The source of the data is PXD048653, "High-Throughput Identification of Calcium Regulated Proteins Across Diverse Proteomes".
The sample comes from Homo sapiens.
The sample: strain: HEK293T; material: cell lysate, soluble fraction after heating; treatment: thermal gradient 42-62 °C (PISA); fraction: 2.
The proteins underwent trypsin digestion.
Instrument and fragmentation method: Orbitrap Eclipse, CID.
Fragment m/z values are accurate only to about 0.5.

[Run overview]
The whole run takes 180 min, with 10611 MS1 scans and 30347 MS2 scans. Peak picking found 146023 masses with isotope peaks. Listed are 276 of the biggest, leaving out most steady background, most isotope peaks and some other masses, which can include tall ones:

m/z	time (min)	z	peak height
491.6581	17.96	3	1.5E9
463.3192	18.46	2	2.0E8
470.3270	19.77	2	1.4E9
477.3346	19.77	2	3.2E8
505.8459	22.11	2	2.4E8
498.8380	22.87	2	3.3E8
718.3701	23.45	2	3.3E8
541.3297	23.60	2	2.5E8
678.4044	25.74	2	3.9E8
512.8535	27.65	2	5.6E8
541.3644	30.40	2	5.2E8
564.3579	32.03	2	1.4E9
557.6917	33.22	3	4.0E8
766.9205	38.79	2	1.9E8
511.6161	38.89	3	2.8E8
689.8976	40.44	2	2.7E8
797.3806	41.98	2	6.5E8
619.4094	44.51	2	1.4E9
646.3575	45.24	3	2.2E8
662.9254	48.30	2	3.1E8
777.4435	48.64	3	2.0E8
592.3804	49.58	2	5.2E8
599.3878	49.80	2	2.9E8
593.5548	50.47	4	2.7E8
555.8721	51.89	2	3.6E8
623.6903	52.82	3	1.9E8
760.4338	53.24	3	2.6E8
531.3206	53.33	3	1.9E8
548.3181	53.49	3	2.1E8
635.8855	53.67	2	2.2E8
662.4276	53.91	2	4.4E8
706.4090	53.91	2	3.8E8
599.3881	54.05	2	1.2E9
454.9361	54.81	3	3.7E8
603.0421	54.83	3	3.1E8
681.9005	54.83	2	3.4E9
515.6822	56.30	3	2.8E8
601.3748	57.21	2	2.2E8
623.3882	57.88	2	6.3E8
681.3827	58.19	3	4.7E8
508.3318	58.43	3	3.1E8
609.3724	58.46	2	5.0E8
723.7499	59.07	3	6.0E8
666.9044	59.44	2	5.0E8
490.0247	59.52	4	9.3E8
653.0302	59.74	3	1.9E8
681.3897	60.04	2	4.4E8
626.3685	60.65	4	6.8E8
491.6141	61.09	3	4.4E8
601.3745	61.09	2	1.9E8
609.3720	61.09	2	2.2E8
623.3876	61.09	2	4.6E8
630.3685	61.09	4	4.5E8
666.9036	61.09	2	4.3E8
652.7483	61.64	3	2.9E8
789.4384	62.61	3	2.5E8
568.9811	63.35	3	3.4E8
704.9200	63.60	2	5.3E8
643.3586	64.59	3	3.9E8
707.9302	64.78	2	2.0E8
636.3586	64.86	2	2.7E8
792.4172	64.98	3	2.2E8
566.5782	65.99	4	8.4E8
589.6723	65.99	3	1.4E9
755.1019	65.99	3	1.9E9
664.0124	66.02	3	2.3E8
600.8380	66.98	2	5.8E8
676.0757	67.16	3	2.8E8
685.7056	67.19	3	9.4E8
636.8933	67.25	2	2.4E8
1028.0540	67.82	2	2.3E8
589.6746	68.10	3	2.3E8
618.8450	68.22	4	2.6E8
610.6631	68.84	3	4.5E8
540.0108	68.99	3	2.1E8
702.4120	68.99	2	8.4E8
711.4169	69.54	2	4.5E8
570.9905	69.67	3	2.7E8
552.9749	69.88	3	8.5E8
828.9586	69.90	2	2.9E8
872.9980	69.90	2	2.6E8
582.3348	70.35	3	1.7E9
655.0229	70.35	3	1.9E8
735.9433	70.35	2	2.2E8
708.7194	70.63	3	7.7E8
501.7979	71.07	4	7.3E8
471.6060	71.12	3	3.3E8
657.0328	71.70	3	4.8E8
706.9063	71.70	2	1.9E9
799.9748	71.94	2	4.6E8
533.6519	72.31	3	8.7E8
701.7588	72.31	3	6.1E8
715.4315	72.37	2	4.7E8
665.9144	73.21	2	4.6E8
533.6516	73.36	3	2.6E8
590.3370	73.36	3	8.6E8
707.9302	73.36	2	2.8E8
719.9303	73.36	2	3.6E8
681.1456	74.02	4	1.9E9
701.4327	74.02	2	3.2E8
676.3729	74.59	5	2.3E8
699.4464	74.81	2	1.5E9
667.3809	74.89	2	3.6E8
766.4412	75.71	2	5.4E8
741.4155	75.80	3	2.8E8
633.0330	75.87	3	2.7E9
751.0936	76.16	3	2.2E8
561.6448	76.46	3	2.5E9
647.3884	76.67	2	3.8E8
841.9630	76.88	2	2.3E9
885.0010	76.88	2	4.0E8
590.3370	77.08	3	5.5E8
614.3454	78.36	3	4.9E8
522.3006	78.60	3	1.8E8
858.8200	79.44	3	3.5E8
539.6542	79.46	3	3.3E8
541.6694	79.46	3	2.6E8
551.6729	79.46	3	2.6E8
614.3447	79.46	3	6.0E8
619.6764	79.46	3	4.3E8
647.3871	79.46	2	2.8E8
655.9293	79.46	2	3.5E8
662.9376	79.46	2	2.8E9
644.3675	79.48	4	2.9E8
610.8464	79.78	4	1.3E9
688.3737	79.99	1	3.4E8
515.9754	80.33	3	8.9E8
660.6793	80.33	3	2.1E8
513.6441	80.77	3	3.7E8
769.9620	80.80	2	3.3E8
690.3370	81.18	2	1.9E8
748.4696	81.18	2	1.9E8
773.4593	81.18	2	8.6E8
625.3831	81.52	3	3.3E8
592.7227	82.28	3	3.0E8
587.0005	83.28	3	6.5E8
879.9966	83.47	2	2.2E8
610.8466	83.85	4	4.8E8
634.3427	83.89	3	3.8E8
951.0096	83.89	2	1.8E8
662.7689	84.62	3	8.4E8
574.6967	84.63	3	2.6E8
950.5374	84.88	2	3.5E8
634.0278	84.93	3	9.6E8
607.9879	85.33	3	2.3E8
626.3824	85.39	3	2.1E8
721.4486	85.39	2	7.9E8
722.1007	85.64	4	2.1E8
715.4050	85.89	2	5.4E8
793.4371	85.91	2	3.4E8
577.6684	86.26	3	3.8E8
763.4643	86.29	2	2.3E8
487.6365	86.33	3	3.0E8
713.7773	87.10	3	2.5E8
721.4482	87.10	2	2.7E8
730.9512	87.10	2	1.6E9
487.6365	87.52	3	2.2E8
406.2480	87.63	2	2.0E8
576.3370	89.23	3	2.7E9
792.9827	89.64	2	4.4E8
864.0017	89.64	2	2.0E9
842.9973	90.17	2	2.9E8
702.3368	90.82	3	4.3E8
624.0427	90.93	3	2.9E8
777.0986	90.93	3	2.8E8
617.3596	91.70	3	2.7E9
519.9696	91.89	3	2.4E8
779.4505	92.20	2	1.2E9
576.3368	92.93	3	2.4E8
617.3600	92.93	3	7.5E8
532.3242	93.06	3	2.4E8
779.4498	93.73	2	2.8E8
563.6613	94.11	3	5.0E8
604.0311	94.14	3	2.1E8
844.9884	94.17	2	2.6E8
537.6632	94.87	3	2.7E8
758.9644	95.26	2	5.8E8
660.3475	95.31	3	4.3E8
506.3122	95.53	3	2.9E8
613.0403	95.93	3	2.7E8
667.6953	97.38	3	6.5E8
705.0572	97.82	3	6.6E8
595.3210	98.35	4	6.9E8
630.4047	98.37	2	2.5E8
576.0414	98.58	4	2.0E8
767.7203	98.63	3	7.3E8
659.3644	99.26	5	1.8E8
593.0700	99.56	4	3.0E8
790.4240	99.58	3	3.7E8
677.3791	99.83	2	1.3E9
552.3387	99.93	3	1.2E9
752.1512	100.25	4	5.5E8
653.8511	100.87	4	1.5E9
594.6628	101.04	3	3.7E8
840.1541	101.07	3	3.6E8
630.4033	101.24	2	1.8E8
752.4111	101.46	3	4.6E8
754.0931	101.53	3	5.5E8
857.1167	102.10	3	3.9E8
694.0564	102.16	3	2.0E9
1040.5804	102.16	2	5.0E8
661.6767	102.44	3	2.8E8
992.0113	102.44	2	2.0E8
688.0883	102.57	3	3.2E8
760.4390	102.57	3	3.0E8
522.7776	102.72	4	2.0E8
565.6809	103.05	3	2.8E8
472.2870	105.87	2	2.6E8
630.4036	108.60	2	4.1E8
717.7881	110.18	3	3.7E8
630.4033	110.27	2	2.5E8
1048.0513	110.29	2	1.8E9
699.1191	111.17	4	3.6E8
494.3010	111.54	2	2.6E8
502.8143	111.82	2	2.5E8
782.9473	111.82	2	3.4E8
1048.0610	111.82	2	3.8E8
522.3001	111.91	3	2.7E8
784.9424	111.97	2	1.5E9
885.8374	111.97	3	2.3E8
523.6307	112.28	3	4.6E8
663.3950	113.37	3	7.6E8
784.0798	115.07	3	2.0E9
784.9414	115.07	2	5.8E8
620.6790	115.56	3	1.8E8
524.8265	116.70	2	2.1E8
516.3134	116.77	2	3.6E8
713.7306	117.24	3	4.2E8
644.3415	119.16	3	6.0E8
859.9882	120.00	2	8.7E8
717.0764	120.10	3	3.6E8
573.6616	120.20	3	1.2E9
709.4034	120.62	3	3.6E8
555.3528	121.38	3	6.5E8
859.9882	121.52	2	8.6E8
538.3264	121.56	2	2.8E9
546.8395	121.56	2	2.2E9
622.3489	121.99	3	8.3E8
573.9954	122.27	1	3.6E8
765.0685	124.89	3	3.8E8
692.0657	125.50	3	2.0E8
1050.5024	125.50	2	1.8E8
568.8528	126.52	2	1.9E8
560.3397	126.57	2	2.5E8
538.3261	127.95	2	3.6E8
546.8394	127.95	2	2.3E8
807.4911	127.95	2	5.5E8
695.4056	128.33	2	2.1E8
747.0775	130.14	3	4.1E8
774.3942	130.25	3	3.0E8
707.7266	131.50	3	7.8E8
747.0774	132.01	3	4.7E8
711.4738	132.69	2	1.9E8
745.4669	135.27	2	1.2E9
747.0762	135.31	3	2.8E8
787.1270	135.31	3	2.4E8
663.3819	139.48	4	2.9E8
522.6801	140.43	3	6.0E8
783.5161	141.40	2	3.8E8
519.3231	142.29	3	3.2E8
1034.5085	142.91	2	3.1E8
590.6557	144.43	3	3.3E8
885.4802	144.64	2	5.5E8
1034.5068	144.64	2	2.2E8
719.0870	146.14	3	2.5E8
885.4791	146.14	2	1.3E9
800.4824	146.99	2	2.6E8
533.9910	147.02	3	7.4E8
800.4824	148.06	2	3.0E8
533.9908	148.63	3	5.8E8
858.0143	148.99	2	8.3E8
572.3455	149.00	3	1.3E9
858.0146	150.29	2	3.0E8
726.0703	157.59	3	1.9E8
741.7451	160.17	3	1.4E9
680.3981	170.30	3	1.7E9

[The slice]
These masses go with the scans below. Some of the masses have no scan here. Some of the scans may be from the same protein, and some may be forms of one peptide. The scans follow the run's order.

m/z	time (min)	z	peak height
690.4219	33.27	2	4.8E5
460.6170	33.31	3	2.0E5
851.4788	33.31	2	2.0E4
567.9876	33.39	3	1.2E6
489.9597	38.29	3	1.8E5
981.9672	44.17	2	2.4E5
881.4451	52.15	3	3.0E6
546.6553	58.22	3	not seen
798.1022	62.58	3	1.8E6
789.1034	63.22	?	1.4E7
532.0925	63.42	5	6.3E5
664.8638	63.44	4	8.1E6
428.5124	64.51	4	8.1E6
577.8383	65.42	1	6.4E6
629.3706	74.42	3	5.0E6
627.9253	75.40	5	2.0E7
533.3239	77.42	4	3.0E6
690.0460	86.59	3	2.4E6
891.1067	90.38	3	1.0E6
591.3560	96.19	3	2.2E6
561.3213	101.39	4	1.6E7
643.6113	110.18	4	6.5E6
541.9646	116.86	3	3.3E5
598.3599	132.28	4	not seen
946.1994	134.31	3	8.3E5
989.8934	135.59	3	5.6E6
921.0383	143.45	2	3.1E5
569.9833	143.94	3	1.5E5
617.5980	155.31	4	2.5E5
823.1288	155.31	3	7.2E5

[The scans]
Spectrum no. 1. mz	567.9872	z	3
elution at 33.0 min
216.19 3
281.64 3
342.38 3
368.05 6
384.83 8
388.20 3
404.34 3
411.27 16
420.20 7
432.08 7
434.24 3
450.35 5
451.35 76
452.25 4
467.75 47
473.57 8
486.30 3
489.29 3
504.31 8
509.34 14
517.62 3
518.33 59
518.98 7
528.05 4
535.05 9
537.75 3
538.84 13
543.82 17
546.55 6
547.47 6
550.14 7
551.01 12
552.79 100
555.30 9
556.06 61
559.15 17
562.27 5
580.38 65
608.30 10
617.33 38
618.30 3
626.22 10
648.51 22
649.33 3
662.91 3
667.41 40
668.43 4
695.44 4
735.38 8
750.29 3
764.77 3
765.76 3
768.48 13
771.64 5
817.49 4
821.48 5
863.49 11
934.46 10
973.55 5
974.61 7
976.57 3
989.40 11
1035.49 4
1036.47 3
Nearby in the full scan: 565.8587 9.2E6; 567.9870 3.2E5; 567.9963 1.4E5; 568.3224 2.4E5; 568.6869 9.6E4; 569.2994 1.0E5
Proposed sequence: [+304.2071]-ETISQATSEK[+304.2071] (confidence 99%)
Source protein: Centrosomal protein of 97 kDa (CEP97, Q8IW35)
Interpreted peaks:
- 384.83: y(4)++
- 411.27: y(5)-H2O++
- 420.20: y(5)++
- 434.24: b(1)
- 451.35: y(1)
- 452.25: y(1) isotope
- 467.75: b(6)++
- 509.34: b(7)-H2O++
- 518.33: b(7)++
- 528.05: y(7)++
- 552.79: b(8)-H2O++
- 580.38: y(2)
- 617.33: b(9)-H2O++
- 648.51: b(3)
- 667.41: y(3)
- 668.43: y(3) isotope
- 735.38: b(4)
- 768.48: y(4)
- 821.48: y(5)-H2O
- 863.49: b(5)
- 934.46: b(6)
- 1035.49: b(7)
- 1036.47: b(7) isotope

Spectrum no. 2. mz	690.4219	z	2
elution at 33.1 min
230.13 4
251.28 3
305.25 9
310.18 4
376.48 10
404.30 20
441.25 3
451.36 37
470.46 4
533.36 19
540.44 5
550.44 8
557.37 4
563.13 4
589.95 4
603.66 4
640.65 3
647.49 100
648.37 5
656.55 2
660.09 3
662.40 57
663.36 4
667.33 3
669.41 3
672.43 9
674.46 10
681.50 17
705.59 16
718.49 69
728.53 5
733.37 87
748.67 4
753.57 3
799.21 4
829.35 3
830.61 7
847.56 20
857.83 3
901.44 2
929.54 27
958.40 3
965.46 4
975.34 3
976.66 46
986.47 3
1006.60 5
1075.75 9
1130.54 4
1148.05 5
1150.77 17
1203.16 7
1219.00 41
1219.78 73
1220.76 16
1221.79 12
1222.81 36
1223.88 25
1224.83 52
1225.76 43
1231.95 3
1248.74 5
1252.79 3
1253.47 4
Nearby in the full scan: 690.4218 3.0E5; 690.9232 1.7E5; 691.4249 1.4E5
Proposed sequence: [+304.2071]-VEEAPVK[+304.2071] (confidence 99%)
Source protein: Biorientation of chromosomes in cell division protein 1-like 1 (BOD1L1, Q8NFC6)
Interpreted peaks:
- 404.30: b(1)
- 451.36: y(1)
- 533.36: b(2)
- 550.44: y(2)
- 647.49: y(3)
- 648.37: y(3) isotope
- 662.40: b(3)
- 663.36: b(3) isotope
- 681.50: precursor-H2O++
- 718.49: y(4)
- 733.37: b(4)
- 847.56: y(5)
- 929.54: b(6)
- 976.66: y(6)

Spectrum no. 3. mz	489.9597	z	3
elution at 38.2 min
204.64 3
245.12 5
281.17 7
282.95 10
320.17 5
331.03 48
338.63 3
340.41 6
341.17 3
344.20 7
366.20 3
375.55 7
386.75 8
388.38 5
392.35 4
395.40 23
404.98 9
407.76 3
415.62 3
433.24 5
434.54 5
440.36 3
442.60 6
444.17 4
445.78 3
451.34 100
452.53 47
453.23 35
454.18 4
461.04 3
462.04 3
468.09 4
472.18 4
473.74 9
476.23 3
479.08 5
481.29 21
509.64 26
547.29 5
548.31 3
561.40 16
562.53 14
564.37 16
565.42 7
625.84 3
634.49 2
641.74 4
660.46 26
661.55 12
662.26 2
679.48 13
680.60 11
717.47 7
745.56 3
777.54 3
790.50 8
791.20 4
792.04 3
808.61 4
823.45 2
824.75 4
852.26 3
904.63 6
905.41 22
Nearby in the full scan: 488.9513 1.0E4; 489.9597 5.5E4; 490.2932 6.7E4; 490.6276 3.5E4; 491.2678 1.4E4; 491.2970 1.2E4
Proposed sequence: [+304.2071]-QQVEDLK[+304.2071] (confidence 99%)
Source protein: Upstream stimulatory factor 1 (USF1, P22415)
Interpreted peaks:
- 282.95: y(2)++
- 331.03: b(3)++
- 395.40: b(4)++
- 404.98: y(4)++
- 433.24: b(1)
- 451.34: y(1)
- 453.23: b(5)++
- 509.64: b(6)++ or y(6)-H2O++
- 561.40: b(2)
- 564.37: y(2)
- 565.42: y(2) isotope
- 660.46: b(3)
- 661.55: b(3) isotope
- 679.48: y(3)
- 790.50: y(4)-H2O
- 808.61: y(4)
- 904.63: b(5)

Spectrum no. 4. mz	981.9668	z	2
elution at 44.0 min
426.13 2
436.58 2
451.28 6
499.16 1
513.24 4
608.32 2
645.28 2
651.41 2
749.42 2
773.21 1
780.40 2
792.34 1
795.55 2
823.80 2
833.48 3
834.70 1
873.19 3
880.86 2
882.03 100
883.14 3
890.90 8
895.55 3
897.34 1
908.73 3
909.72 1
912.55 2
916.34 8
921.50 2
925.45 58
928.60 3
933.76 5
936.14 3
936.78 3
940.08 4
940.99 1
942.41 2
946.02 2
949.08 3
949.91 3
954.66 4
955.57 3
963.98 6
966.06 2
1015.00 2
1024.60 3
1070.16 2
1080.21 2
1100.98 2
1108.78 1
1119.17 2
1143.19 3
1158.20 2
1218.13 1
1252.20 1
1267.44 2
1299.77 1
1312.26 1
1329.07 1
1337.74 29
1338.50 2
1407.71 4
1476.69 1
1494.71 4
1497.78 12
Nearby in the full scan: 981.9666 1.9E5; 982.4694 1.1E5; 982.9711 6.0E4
Proposed sequence: [+42.0106]-ASPPAC[+57.0215]PSEEDESLK[+304.2071] (confidence 99%)
Source protein: cAMP-dependent protein kinase type I-beta regulatory subunit (PRKAR1B, P31321)
Interpreted peaks:
- 451.28: y(1)
- 608.32: b(6)-H2O
- 749.42: y(10)++
- 780.40: y(4)
- 833.48: y(12)++
- 882.03: y(13)++
- 895.55: y(5)
- 925.45: y(14)++
- 1024.60: y(6)
- 1337.74: y(9)
- 1494.71: b(14)-H2O
- 1497.78: y(10)

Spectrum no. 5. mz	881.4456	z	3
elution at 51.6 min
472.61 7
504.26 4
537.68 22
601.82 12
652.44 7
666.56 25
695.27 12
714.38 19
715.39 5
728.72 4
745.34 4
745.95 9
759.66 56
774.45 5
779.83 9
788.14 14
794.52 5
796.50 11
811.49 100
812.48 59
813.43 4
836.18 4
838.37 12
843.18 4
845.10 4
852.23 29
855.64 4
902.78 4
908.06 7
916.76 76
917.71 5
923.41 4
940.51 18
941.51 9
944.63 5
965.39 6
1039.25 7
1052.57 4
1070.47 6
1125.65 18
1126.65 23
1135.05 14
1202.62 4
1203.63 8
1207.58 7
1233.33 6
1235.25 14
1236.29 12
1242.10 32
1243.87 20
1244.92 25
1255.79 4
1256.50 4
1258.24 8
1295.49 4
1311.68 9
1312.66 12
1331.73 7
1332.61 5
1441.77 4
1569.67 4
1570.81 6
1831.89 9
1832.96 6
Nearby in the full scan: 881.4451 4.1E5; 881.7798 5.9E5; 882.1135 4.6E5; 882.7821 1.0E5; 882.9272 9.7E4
Proposed sequence: [+304.2071]-RQELLEEEGEGQEPPLEAER (confidence 99%)
Source protein: Capping protein-inhibiting regulator of actin dynamics (CRACD, Q6ZU35)
Interpreted peaks:
- 504.26: y(4)
- 537.68: b(6)++
- 601.82: b(7)++
- 666.56: b(8)++
- 695.27: b(9)++
- 714.38: y(6)
- 715.39: y(6) isotope
- 759.66: b(10)++
- 788.14: b(11)++
- 794.52: y(7)-NH3
- 811.49: y(7)
- 812.48: y(7) isotope
- 843.18: b(12)-H2O++
- 852.23: b(12)++
- 916.76: b(13)++
- 923.41: y(8)-NH3
- 940.51: y(8)
- 941.51: y(8) isotope
- 944.63: b(5)
- 1125.65: y(10)
- 1135.05: b(17)++
- 1202.62: b(7)
- 1311.68: y(12)
- 1331.73: b(8)
- 1332.61: b(8) isotope
- 1569.67: y(14)
- 1831.89: b(13)
- 1832.96: b(13) isotope

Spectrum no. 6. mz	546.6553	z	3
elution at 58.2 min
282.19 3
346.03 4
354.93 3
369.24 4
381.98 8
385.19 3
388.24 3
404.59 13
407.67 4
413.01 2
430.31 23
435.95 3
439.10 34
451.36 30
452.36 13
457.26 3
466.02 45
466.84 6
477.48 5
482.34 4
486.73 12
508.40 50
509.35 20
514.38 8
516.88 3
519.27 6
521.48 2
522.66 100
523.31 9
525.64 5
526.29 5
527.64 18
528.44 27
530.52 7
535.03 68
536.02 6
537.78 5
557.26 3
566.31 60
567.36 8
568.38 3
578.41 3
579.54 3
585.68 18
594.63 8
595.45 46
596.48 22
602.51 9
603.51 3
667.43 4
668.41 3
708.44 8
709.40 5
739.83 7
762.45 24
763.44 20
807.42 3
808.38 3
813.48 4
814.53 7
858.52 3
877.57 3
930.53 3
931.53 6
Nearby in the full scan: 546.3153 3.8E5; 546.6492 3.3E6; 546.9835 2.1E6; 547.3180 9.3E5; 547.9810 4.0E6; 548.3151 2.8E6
Proposed sequence: [+304.2071]-SPIC[+57.0215]PALSGK[+304.2071] (confidence 99%)
Source protein: NAD-dependent protein deacylase sirtuin-5, mitochondrial (SIRT5, Q9NXA8)
Interpreted peaks:
- 439.10: y(6)++
- 451.36: y(1)
- 466.02: b(6)++
- 508.40: y(2)
- 509.35: y(2) isotope
- 522.66: b(7)++
- 566.31: b(8)++
- 578.41: y(3)-NH3
- 594.63: b(9)++
- 595.45: y(3)
- 596.48: y(3) isotope
- 602.51: b(3)
- 603.51: b(3) isotope
- 708.44: y(4)
- 709.40: y(4) isotope
- 762.45: b(4)
- 930.53: b(6)

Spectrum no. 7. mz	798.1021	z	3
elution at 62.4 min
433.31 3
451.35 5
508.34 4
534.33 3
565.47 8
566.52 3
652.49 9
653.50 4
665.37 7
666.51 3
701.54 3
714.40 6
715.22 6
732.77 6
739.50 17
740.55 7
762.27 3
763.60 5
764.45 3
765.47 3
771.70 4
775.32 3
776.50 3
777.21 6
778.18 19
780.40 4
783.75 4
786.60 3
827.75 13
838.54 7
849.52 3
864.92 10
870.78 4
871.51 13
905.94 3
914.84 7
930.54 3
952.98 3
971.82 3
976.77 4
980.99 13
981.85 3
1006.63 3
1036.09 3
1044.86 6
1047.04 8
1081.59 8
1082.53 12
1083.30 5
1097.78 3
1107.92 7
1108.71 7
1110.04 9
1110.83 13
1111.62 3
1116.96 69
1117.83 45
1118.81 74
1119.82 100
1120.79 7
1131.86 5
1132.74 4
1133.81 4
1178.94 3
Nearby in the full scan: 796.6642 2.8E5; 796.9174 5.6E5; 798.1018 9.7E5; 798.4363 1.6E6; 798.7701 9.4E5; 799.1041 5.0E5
Proposed sequence: [+304.2071]-QTMPRPYTFQVSSGGK[+304.2071] (confidence 99%)
Source protein: Capping protein-inhibiting regulator of actin dynamics (CRACD, Q6ZU35)
Interpreted peaks:
- 433.31: b(1)
- 451.35: y(1)
- 534.33: b(2)
- 565.47: y(3)
- 566.52: y(3) isotope
- 652.49: y(4)
- 653.50: y(4) isotope
- 665.37: b(3)
- 666.51: b(3) isotope
- 739.50: y(5)
- 740.55: y(5) isotope
- 778.18: b(10)++
- 827.75: b(11)++
- 838.54: y(6)
- 864.92: y(13)++
- 980.99: y(15)++

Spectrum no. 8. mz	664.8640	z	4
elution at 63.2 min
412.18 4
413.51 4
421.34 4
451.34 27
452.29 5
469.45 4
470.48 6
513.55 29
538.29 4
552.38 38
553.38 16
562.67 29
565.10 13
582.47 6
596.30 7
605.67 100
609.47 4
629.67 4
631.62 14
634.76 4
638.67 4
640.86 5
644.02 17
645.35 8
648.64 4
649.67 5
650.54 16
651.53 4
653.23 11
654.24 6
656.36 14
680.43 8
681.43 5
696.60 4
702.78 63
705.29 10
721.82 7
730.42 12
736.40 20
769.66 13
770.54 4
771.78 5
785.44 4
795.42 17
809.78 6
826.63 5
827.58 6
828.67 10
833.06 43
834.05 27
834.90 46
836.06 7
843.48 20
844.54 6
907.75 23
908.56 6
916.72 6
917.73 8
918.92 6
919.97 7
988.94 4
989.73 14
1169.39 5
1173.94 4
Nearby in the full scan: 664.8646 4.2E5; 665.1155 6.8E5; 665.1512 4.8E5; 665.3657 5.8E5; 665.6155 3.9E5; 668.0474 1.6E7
Proposed sequence: [+304.2071]-K[+304.2071]MQQHFEFEYQTK[+304.2071] (confidence 99%)
Source protein: Asparagine synthetase [glutamine-hydrolyzing] (ASNS, P08243)
Interpreted peaks:
- 451.34: y(1)
- 452.29: y(1) isotope
- 513.55: b(7)+++
- 552.38: y(2)
- 553.38: y(2) isotope
- 562.67: b(8)+++ or b(4)++
- 605.67: b(9)+++
- 631.62: b(5)++
- 680.43: y(3)
- 702.78: b(11)+++
- 705.29: b(6)++
- 736.40: b(12)+++
- 769.66: b(7)++
- 843.48: y(4)
- 844.54: y(4) isotope
- 907.75: b(9)++

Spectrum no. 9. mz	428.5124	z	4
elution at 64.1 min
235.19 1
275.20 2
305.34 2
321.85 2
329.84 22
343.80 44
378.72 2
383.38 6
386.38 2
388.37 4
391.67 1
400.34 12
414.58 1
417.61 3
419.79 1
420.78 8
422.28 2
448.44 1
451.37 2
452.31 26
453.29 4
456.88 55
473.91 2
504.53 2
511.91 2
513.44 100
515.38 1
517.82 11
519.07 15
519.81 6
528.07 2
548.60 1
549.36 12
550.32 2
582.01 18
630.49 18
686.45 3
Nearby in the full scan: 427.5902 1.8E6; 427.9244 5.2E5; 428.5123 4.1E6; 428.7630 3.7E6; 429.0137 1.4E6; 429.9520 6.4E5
Proposed sequence: [+304.2071]-FPHLFTGK[+304.2071]R (confidence 99%)
Source protein: Vacuolar protein sorting-associated protein 4B (VPS4B, O75351) (or a close relative)
Interpreted peaks:
- 343.80: b(3)++
- 383.38: y(4)++
- 388.37: y(7)+++
- 400.34: b(4)++
- 420.78: y(8)+++
- 452.31: b(1)
- 453.29: b(1) isotope
- 456.88: y(5)++
- 504.53: y(6)-H2O++
- 513.44: y(6)++
- 549.36: b(2)
- 550.32: b(2) isotope
- 582.01: y(7)++
- 630.49: y(8)++
- 686.45: b(3)

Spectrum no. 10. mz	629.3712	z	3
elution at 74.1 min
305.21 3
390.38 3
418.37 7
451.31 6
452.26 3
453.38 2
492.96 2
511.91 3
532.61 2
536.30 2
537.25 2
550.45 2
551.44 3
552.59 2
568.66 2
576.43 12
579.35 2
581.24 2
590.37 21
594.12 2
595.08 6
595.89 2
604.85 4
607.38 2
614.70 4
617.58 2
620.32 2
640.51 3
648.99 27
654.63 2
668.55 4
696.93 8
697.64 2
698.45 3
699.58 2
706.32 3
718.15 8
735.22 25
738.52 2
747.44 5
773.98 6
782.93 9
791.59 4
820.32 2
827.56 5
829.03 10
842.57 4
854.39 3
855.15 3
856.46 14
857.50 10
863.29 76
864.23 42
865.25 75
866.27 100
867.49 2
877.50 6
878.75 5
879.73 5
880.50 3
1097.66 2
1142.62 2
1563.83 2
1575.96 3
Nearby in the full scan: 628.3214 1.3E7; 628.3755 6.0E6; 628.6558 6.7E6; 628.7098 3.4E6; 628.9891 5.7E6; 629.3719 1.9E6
Proposed sequence: [+304.2071]-IGDK[+304.2071]EGALTAFR (confidence 99%)
Source protein: 26S proteasome non-ATPase regulatory subunit 6 (PSMD6, Q15008)
Interpreted peaks:
- 418.37: b(1)
- 511.91: b(4)++
- 576.43: b(5)++
- 590.37: b(3)
- 604.85: b(6)++
- 607.38: y(5)
- 648.99: y(9)++
- 696.93: b(8)++
- 706.32: y(10)++
- 735.22: y(7) or y(11)++
- 738.52: b(9)-H2O++
- 747.44: b(9)++
- 773.98: b(10)-H2O++
- 782.93: b(10)++
- 856.46: b(11)++

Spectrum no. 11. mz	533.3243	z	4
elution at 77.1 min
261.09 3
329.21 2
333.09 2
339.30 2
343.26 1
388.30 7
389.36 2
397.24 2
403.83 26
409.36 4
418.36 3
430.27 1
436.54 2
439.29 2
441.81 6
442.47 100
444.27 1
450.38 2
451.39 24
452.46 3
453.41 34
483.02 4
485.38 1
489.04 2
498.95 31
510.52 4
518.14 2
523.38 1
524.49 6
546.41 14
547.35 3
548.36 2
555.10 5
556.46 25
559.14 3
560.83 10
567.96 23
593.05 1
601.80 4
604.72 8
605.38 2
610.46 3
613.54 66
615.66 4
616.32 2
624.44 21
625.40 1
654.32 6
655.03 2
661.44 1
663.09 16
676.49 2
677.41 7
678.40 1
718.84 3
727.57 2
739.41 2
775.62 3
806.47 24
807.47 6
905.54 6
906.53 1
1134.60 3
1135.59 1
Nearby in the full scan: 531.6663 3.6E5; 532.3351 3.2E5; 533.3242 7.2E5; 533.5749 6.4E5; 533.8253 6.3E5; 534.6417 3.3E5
Proposed sequence: [+304.2071]-LQMEVNDIK[+304.2071]K[+304.2071] (confidence 99%)
Source protein: SH3 domain-containing kinase-binding protein 1 (SH3KBP1, Q96B97)
Interpreted peaks:
- 403.83: b(4)++ or y(5)-NH3+++
- 418.36: b(1)
- 442.47: y(6)+++ or y(2)++
- 451.39: y(1)
- 452.46: y(1) isotope
- 453.41: b(5)++
- 498.95: y(3)++
- 510.52: b(6)++
- 546.41: b(2)
- 547.35: b(2) isotope
- 556.46: y(4)++
- 567.96: b(7)++
- 613.54: y(5)++
- 624.44: b(8)++
- 663.09: y(6)++
- 677.41: b(3)
- 678.40: b(3) isotope
- 727.57: y(7)++
- 806.47: b(4)
- 807.47: b(4) isotope
- 905.54: b(5)
- 906.53: b(5) isotope
- 1134.60: b(7)
- 1135.59: b(7) isotope

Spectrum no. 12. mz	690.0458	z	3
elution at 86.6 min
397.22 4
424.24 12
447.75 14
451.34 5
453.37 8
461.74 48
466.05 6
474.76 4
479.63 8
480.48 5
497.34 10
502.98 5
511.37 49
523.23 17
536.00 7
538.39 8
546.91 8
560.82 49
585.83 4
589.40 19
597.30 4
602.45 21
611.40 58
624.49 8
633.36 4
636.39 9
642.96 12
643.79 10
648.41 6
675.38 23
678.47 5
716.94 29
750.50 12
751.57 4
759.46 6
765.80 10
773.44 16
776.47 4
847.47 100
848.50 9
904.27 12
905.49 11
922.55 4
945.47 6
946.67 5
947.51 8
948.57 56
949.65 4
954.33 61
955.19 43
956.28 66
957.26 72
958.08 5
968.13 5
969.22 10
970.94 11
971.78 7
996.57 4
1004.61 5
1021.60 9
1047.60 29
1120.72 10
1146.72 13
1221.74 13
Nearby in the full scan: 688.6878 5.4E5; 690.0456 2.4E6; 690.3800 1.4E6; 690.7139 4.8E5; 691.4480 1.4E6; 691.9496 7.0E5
Proposed sequence: [+304.2071]-RGFQEVVTPNIFNSR (confidence 99%)
Source protein: Threonine--tRNA ligase 1, cytoplasmic (TARS1, P26639)
Interpreted peaks:
- 424.24: y(7)++
- 461.74: b(5)++
- 474.76: y(8)++
- 511.37: b(6)++
- 523.23: y(4)
- 560.82: b(7)++
- 602.45: b(8)-H2O++
- 611.40: b(8)++
- 636.39: y(5)
- 648.41: b(3)-NH3
- 716.94: b(10)++
- 750.50: y(6)
- 751.57: y(6) isotope
- 773.44: b(11)++
- 847.47: y(7)
- 848.50: y(7) isotope
- 904.27: b(13)++
- 922.55: b(5)
- 947.51: b(14)++
- 948.57: y(8)
- 949.65: y(8) isotope
- 1004.61: b(6)-NH3
- 1021.60: b(6)
- 1047.60: y(9)
- 1120.72: b(7)
- 1146.72: y(10)
- 1221.74: b(8)

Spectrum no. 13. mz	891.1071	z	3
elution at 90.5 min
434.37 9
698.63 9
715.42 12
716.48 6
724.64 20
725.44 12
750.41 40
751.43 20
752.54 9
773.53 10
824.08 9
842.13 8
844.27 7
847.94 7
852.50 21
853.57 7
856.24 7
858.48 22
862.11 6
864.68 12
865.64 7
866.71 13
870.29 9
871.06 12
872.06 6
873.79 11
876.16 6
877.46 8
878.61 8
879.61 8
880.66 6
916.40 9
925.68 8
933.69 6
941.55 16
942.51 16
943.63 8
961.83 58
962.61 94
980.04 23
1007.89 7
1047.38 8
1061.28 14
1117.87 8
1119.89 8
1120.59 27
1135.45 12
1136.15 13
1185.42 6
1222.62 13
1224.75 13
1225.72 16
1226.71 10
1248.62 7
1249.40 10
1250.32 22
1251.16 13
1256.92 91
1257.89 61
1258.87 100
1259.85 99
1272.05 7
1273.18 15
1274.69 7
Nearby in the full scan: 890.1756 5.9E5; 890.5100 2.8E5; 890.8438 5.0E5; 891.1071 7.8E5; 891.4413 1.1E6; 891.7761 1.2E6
Proposed sequence: [+304.2071]-EGSGDGGRAELNPWPEYIYTR (confidence 90%)
Source protein: Threonine--tRNA ligase 1, cytoplasmic (TARS1, P26639)
Interpreted peaks:
- 434.37: b(1)
- 715.42: y(5)
- 716.48: y(5) isotope
- 724.64: b(12)++
- 750.41: b(5)
- 751.43: b(5) isotope
- 941.55: y(7)
- 961.83: y(16)++
- 1119.89: y(20)++
- 1224.75: y(9)
- 1249.40: b(20)++

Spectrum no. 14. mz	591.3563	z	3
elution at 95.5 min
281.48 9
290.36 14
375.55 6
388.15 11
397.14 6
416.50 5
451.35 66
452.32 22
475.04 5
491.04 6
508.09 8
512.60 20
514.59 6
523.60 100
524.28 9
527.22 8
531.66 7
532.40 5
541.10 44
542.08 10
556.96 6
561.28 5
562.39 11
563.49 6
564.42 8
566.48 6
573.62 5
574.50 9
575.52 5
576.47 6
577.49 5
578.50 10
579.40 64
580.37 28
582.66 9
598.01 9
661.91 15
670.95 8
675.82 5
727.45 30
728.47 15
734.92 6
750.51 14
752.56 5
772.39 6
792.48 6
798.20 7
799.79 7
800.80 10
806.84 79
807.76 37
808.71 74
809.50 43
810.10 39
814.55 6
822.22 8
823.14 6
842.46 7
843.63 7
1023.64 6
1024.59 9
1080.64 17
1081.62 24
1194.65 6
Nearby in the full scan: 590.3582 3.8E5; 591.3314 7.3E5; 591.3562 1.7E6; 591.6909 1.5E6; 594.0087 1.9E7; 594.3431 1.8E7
Proposed sequence: [+304.2071]-RLGSLVDEFK[+304.2071] (confidence 90%)
Source protein: X-ray repair cross-complementing protein 6 (XRCC6, P12956)
Interpreted peaks:
- 416.50: b(5)++
- 451.35: y(1)
- 452.32: y(1) isotope
- 523.60: b(7)++
- 562.39: y(7)-H2O++
- 574.50: b(2)
- 727.45: y(3)
- 728.47: y(3) isotope
- 814.55: b(5)-NH3
- 842.46: y(4)

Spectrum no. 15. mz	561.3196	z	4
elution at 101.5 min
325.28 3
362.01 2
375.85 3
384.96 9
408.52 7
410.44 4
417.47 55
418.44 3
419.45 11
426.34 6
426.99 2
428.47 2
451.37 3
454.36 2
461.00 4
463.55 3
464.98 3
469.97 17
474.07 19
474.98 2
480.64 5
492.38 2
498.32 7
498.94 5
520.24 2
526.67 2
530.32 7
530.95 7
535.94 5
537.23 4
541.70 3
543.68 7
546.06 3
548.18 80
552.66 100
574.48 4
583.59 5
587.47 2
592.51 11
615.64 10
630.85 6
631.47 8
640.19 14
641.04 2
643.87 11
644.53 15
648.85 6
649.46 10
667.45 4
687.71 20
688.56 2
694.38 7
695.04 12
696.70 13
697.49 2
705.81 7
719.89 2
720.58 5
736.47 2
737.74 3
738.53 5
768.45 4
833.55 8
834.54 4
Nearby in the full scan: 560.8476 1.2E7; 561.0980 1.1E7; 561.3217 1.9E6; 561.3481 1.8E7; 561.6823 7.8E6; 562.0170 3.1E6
Proposed sequence: [+304.2071]-TFNTSTGGLLLPSD[-18.0106]TK[+304.2071] (confidence 55%) / [+304.2071]-TFNTSTGGLLLPSDT[-18.0106]K[+304.2071] (confidence 20%) / [+304.2071]-TFNTSTGGLLLPS[-18.0106]DTK[+304.2071] (confidence 10%)
Localization is not certain.
Source protein: X-ray repair cross-complementing protein 6 (XRCC6, P12956)
Interpreted peaks (top candidate):
- 384.96: b(4)++
- 417.47: y(5)++
- 451.37: y(1)
- 474.07: y(6)++
- 552.66: y(2)
- 592.51: b(9)++
- 615.64: y(9)++
- 640.19: b(10)-H2O++
- 643.87: y(10)++
- 649.46: y(3)
- 667.45: b(3)
- 696.70: b(11)-H2O++
- 736.47: y(4)
- 768.45: b(4)
- 833.55: y(5)
- 834.54: y(5) isotope

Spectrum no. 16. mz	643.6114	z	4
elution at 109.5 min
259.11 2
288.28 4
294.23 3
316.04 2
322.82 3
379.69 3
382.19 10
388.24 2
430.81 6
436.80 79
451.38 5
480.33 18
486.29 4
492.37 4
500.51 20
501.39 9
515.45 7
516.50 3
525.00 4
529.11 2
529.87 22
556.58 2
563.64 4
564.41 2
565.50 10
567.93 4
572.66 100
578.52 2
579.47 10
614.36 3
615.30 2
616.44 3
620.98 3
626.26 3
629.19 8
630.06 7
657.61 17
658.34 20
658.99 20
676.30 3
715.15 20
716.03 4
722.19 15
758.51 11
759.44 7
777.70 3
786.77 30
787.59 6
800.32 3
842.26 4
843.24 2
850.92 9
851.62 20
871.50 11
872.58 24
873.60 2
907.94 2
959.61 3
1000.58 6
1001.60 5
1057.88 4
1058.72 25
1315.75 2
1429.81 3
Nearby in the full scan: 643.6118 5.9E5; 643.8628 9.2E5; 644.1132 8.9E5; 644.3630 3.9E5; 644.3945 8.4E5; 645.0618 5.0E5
Proposed sequence: [+304.2071]-PLENLEEEGLPK[+304.2071]NPDLR (confidence 99%)
Source protein: 26S proteasome non-ATPase regulatory subunit 6 (PSMD6, Q15008)
Interpreted peaks:
- 288.28: y(2)
- 500.51: y(4)
- 501.39: y(4) isotope
- 515.45: b(2)
- 516.50: b(2) isotope
- 565.50: b(7)++
- 572.66: y(7)++
- 614.36: y(5)
- 616.44: a(3)
- 629.19: y(8)++
- 657.61: y(9)++
- 658.34: b(9)++
- 715.15: b(10)++
- 722.19: y(10)++
- 758.51: b(4)
- 759.44: b(4) isotope
- 786.77: y(11)++
- 850.92: y(12)++
- 871.50: b(5)
- 1000.58: b(6)
- 1001.60: b(6) isotope
- 1315.75: b(9)

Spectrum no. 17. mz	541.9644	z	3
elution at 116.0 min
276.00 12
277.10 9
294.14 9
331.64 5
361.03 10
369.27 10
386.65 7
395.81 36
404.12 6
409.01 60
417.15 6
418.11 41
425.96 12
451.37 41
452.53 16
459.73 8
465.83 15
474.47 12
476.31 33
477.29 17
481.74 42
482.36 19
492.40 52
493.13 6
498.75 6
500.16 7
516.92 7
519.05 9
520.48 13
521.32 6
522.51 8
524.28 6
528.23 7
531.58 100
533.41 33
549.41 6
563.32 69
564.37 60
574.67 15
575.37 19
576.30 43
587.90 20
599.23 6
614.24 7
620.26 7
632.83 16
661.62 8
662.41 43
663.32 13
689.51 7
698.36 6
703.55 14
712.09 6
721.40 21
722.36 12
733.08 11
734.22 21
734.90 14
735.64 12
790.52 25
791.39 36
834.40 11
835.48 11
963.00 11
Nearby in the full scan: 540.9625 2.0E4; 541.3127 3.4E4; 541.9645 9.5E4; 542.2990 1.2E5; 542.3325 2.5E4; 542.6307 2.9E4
Proposed sequence: [+304.2071]-EWTLQVSPFGR (confidence 99%)
Source protein: Protein FAM185A (FAM185A, Q8N0U4)
Interpreted peaks:
- 331.64: y(6)++
- 395.81: y(7)++
- 476.31: y(4)
- 481.74: b(5)++
- 522.51: b(6)-H2O++
- 531.58: b(6)++
- 563.32: y(5)
- 620.26: b(2)
- 662.41: y(6)
- 663.32: y(6) isotope
- 721.40: b(3)
- 722.36: b(3) isotope
- 790.52: y(7)
- 834.40: b(4)

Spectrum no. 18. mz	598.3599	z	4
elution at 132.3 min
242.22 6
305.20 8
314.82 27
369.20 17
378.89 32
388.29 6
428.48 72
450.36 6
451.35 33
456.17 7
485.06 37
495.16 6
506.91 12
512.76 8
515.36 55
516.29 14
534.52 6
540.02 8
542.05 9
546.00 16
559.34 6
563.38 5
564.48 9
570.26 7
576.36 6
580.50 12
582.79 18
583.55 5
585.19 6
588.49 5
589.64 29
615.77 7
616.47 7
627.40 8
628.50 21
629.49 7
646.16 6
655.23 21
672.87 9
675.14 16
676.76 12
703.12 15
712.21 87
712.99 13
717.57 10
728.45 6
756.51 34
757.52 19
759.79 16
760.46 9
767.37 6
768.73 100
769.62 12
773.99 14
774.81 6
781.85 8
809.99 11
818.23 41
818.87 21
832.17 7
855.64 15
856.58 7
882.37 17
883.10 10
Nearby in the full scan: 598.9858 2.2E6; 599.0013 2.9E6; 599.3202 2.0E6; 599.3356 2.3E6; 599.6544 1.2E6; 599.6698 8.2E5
Proposed sequence: [+304.2071]-PILQVINIRPITTGNSPPR (confidence 99%)
Source protein: Replication protein A 70 kDa DNA-binding subunit (RPA1, P27694)
Interpreted peaks:
- 369.20: y(3)
- 378.89: b(4)++
- 428.48: b(5)++
- 456.17: y(4)
- 485.06: b(6)++
- 515.36: b(2)
- 516.29: b(2) isotope
- 546.00: y(15)+++
- 570.26: y(5)
- 627.40: y(6)
- 628.50: b(3)
- 629.49: b(3) isotope
- 655.23: y(12)++
- 676.76: b(9)++
- 712.21: y(13)++
- 728.45: y(7)
- 756.51: b(4)
- 757.52: b(4) isotope
- 768.73: y(14)++
- 781.85: b(11)++
- 818.23: y(15)++
- 832.17: b(12)++
- 855.64: b(5)
- 856.58: b(5) isotope
- 882.37: y(16)++ or b(13)++

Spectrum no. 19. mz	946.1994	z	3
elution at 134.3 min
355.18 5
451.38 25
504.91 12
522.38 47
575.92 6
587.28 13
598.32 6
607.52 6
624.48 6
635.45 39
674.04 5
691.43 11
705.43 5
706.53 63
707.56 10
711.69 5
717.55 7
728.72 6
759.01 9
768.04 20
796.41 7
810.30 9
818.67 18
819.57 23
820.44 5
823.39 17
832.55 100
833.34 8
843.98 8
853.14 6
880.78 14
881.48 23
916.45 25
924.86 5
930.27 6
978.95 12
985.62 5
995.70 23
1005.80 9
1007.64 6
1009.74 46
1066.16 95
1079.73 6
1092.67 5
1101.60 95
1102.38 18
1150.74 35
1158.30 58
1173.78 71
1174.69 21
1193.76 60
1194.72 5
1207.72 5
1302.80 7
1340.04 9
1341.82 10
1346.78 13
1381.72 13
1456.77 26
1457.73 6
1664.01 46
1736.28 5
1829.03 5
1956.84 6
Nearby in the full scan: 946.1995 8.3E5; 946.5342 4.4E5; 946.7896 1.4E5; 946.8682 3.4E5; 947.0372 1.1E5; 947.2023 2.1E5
Proposed sequence: [+304.2071]-RFSTPDAAPVSTEPAWLALAK[+304.2071] (confidence 99%)
Source protein: Capping protein-inhibiting regulator of actin dynamics (CRACD, Q6ZU35)
Interpreted peaks:
- 451.38: y(1)
- 504.91: b(6)++
- 522.38: y(2)
- 575.92: b(8)++
- 587.28: y(8)++
- 624.48: b(9)++
- 635.45: y(3)
- 674.04: b(10)++
- 706.53: y(4)
- 707.56: y(4) isotope
- 717.55: b(11)++
- 759.01: b(12)-H2O++
- 768.04: b(12)++
- 796.41: b(4)
- 819.57: y(5)
- 820.44: y(5) isotope
- 823.39: b(13)-H2O++
- 832.55: b(13)++
- 843.98: y(13)++
- 880.78: b(14)++
- 916.45: b(15)++
- 1005.80: y(6)
- 1009.74: b(16)++
- 1066.16: b(17)++
- 1079.73: b(7)
- 1092.67: b(18)-H2O++
- 1101.60: b(18)++
- 1150.74: b(8)
- 1158.30: b(19)++
- 1173.78: y(8)
- 1174.69: y(8) isotope
- 1193.76: b(20)++
- 1302.80: y(9)
- 1346.78: b(10)
- 1664.01: b(13)
- 1829.03: y(15)

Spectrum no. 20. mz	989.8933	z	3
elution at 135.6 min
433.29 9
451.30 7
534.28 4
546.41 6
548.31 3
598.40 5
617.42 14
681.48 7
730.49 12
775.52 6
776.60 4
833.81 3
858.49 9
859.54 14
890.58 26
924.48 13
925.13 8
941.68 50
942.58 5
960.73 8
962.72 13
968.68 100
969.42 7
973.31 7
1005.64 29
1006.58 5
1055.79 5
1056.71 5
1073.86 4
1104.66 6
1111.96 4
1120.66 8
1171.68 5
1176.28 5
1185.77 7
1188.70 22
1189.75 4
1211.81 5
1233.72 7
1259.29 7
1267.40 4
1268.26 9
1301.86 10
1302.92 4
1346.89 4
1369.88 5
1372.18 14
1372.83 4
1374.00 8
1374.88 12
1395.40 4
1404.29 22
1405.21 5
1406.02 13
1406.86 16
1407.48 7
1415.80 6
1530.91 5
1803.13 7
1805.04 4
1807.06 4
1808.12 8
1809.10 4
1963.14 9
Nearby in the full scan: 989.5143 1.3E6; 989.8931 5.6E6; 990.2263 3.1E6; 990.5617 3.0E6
Proposed sequence: [+304.2071]-QLALETIDINK[+304.2071]DPYFM[+15.9949]K[+304.2071] (confidence 99%)
Source protein: Splicing factor 3A subunit 2 (SF3A2, Q15428)
Interpreted peaks:
- 433.29: b(1)
- 451.30: y(1)
- 546.41: b(2)
- 598.40: y(2)
- 617.42: b(3)
- 730.49: b(4)
- 859.54: b(5)
- 890.58: y(9)++ or y(4)-H2O
- 924.48: b(11)++
- 960.73: b(6)
- 1005.64: y(5)
- 1006.58: y(5) isotope
- 1056.71: b(7)-NH3
- 1120.66: y(6)
- 1171.68: b(8)-NH3
- 1176.28: y(14)++
- 1185.77: b(15)++
- 1188.70: b(8)
- 1189.75: b(8) isotope
- 1211.81: y(15)++
- 1268.26: y(16)++
- 1301.86: b(9)
- 1302.92: b(9) isotope
- 1415.80: b(10)
- 1963.14: b(12)

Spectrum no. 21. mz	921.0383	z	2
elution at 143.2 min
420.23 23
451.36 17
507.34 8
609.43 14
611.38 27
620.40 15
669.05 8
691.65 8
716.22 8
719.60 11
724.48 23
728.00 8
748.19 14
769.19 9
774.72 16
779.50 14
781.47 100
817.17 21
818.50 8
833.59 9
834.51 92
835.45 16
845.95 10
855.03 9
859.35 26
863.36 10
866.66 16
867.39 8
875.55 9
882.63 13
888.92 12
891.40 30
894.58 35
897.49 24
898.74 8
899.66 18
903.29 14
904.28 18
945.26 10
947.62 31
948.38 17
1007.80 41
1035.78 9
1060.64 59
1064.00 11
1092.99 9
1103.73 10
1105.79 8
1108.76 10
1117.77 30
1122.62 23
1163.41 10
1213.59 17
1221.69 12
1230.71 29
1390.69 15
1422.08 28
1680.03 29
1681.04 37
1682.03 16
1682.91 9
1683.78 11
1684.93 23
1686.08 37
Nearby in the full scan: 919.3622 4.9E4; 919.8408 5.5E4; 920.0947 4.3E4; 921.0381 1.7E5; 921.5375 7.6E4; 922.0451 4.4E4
Proposed sequence: [+304.2071]-DSLVDIIGIC[+57.0215]K[+304.2071] (confidence 99%)
Source protein: Replication protein A 70 kDa DNA-binding subunit (RPA1, P27694)
Interpreted peaks:
- 420.23: b(1)
- 451.36: y(1)
- 507.34: b(2)
- 611.38: y(2)
- 620.40: b(3)
- 691.65: a(4)
- 719.60: b(4)
- 724.48: y(3)
- 781.47: y(4)
- 834.51: b(5)
- 835.45: b(5) isotope
- 894.58: y(5)
- 947.62: b(6)
- 1007.80: y(6)
- 1060.64: b(7)
- 1117.77: b(8)
- 1122.62: y(7)
- 1221.69: y(8)
- 1230.71: b(9)
- 1390.69: b(10)

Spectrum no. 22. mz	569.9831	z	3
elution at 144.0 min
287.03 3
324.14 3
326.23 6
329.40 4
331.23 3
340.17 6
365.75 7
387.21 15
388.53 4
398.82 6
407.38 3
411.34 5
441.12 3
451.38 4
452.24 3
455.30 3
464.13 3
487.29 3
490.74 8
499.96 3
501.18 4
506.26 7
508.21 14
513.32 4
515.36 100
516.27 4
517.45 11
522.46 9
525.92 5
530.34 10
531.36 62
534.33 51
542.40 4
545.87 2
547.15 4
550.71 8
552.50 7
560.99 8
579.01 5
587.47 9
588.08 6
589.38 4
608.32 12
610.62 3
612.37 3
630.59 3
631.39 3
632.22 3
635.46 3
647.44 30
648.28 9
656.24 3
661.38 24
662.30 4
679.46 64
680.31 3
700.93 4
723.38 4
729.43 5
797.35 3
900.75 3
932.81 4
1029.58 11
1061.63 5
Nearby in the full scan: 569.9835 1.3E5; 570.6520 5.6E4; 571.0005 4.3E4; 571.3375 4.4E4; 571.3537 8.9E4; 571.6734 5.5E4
Proposed sequence: unknown

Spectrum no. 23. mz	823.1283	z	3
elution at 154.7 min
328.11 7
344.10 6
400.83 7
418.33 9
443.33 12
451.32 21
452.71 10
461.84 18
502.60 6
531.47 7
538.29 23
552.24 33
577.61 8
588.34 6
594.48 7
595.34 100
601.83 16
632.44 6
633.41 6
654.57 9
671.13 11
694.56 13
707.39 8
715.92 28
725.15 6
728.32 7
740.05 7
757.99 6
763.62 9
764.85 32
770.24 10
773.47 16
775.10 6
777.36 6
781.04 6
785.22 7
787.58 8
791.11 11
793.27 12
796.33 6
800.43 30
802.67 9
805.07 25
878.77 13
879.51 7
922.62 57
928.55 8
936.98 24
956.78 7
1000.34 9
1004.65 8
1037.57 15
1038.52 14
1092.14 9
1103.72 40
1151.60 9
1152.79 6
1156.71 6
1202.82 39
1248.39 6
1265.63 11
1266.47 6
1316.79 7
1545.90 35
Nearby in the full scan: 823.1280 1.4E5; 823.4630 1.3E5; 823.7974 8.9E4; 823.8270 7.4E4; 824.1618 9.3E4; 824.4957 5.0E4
Proposed sequence: [+304.2071]-LITSVADVVNNDPMVGSK[+304.2071] (confidence 99%)
Source protein: Glycogen phosphorylase, liver form (PYGL, P06737)
Interpreted peaks:
- 418.33: b(1)
- 451.32: y(1)
- 461.84: y(6)++
- 531.47: b(2)
- 538.29: y(2)
- 595.34: y(3)
- 601.83: b(9)++
- 632.44: b(3)
- 633.41: y(9)++
- 694.56: y(4)
- 715.92: b(11)++
- 764.85: b(12)-H2O++
- 773.47: b(12)++
- 781.04: y(12)-H2O++
- 800.43: b(5)-H2O
- 878.77: b(14)-H2O++
- 922.62: y(6)
- 936.98: b(15)++
- 956.78: b(16)-H2O++
- 1000.34: b(17)-H2O++
- 1004.65: b(7)
- 1037.57: y(7)
- 1103.72: b(8)
- 1151.60: y(8)
- 1152.79: y(8) isotope
- 1202.82: b(9)
- 1265.63: y(9)
- 1266.47: y(9) isotope
- 1316.79: b(10)
- 1545.90: b(12)

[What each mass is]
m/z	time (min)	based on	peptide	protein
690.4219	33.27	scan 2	[+304.2071]-VEEAPVK[+304.2071]	BOD1L1
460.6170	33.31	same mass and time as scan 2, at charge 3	[+304.2071]-VEEAPVK[+304.2071]	BOD1L1
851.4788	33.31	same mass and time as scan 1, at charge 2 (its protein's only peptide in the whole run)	[+304.2071]-ETISQATSEK[+304.2071]	CEP97 (rests on one peptide)
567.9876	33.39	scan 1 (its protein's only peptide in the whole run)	[+304.2071]-ETISQATSEK[+304.2071]	CEP97 (rests on one peptide)
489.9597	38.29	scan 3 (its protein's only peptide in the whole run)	[+304.2071]-QQVEDLK[+304.2071]	USF1 (rests on one peptide)
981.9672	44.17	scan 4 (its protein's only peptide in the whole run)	[+42.0106]-ASPPAC[+57.0215]PSEEDESLK[+304.2071]	PRKAR1B (rests on one peptide)
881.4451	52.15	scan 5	[+304.2071]-RQELLEEEGEGQEPPLEAER	CRACD
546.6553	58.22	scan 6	[+304.2071]-SPIC[+57.0215]PALSGK[+304.2071]	SIRT5
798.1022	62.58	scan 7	[+304.2071]-QTMPRPYTFQVSSGGK[+304.2071]	CRACD
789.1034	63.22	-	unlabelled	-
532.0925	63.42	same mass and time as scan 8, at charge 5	[+304.2071]-K[+304.2071]MQQHFEFEYQTK[+304.2071]	ASNS
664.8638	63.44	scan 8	[+304.2071]-K[+304.2071]MQQHFEFEYQTK[+304.2071]	ASNS
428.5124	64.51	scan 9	[+304.2071]-FPHLFTGK[+304.2071]R	VPS4B (or a close relative)
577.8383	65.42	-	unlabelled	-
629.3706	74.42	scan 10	[+304.2071]-IGDK[+304.2071]EGALTAFR	PSMD6
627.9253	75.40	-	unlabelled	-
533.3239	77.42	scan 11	[+304.2071]-LQMEVNDIK[+304.2071]K[+304.2071]	SH3KBP1
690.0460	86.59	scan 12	[+304.2071]-RGFQEVVTPNIFNSR	TARS1
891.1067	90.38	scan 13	[+304.2071]-EGSGDGGRAELNPWPEYIYTR	TARS1
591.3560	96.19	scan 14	[+304.2071]-RLGSLVDEFK[+304.2071]	XRCC6
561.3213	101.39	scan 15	[+304.2071]-TFNTSTGGLLLPSD[-18.0106]TK[+304.2071] (site uncertain)	XRCC6
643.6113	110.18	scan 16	[+304.2071]-PLENLEEEGLPK[+304.2071]NPDLR	PSMD6
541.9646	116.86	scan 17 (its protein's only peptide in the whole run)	[+304.2071]-EWTLQVSPFGR	FAM185A (rests on one peptide)
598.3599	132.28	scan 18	[+304.2071]-PILQVINIRPITTGNSPPR	RPA1
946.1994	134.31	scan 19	[+304.2071]-RFSTPDAAPVSTEPAWLALAK[+304.2071]	CRACD
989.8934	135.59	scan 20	[+304.2071]-QLALETIDINK[+304.2071]DPYFM[+15.9949]K[+304.2071]	SF3A2
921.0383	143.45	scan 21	[+304.2071]-DSLVDIIGIC[+57.0215]K[+304.2071]	RPA1
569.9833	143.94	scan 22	unlabelled	-
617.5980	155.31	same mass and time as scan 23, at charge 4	[+304.2071]-LITSVADVVNNDPMVGSK[+304.2071]	PYGL
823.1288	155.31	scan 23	[+304.2071]-LITSVADVVNNDPMVGSK[+304.2071]	PYGL

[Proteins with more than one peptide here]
- Scans 5, 7 and 19: 3 peptides of Capping protein-inhibiting regulator of actin dynamics (CRACD, Q6ZU35). These scans cover residues 266-285, 531-546 and 1199-1219 of its 1233 residues.
- Scans 10 and 16: 2 peptides of 26S proteasome non-ATPase regulatory subunit 6 (PSMD6, Q15008). These scans cover residues 2-18 and 114-125 of its 389 residues.
- Scans 12 and 13: 2 peptides of Threonine--tRNA ligase 1, cytoplasmic (TARS1, P26639). These scans cover residues 37-57 and 367-381 of its 723 residues.
- Scans 14 and 15: 2 peptides of X-ray repair cross-complementing protein 6 (XRCC6, P12956). These scans cover residues 302-317 and 517-526 of its 609 residues.
- Scans 18 and 21: 2 peptides of Replication protein A 70 kDa DNA-binding subunit (RPA1, P27694). These scans cover residues 23-41 and 314-324 of its 616 residues.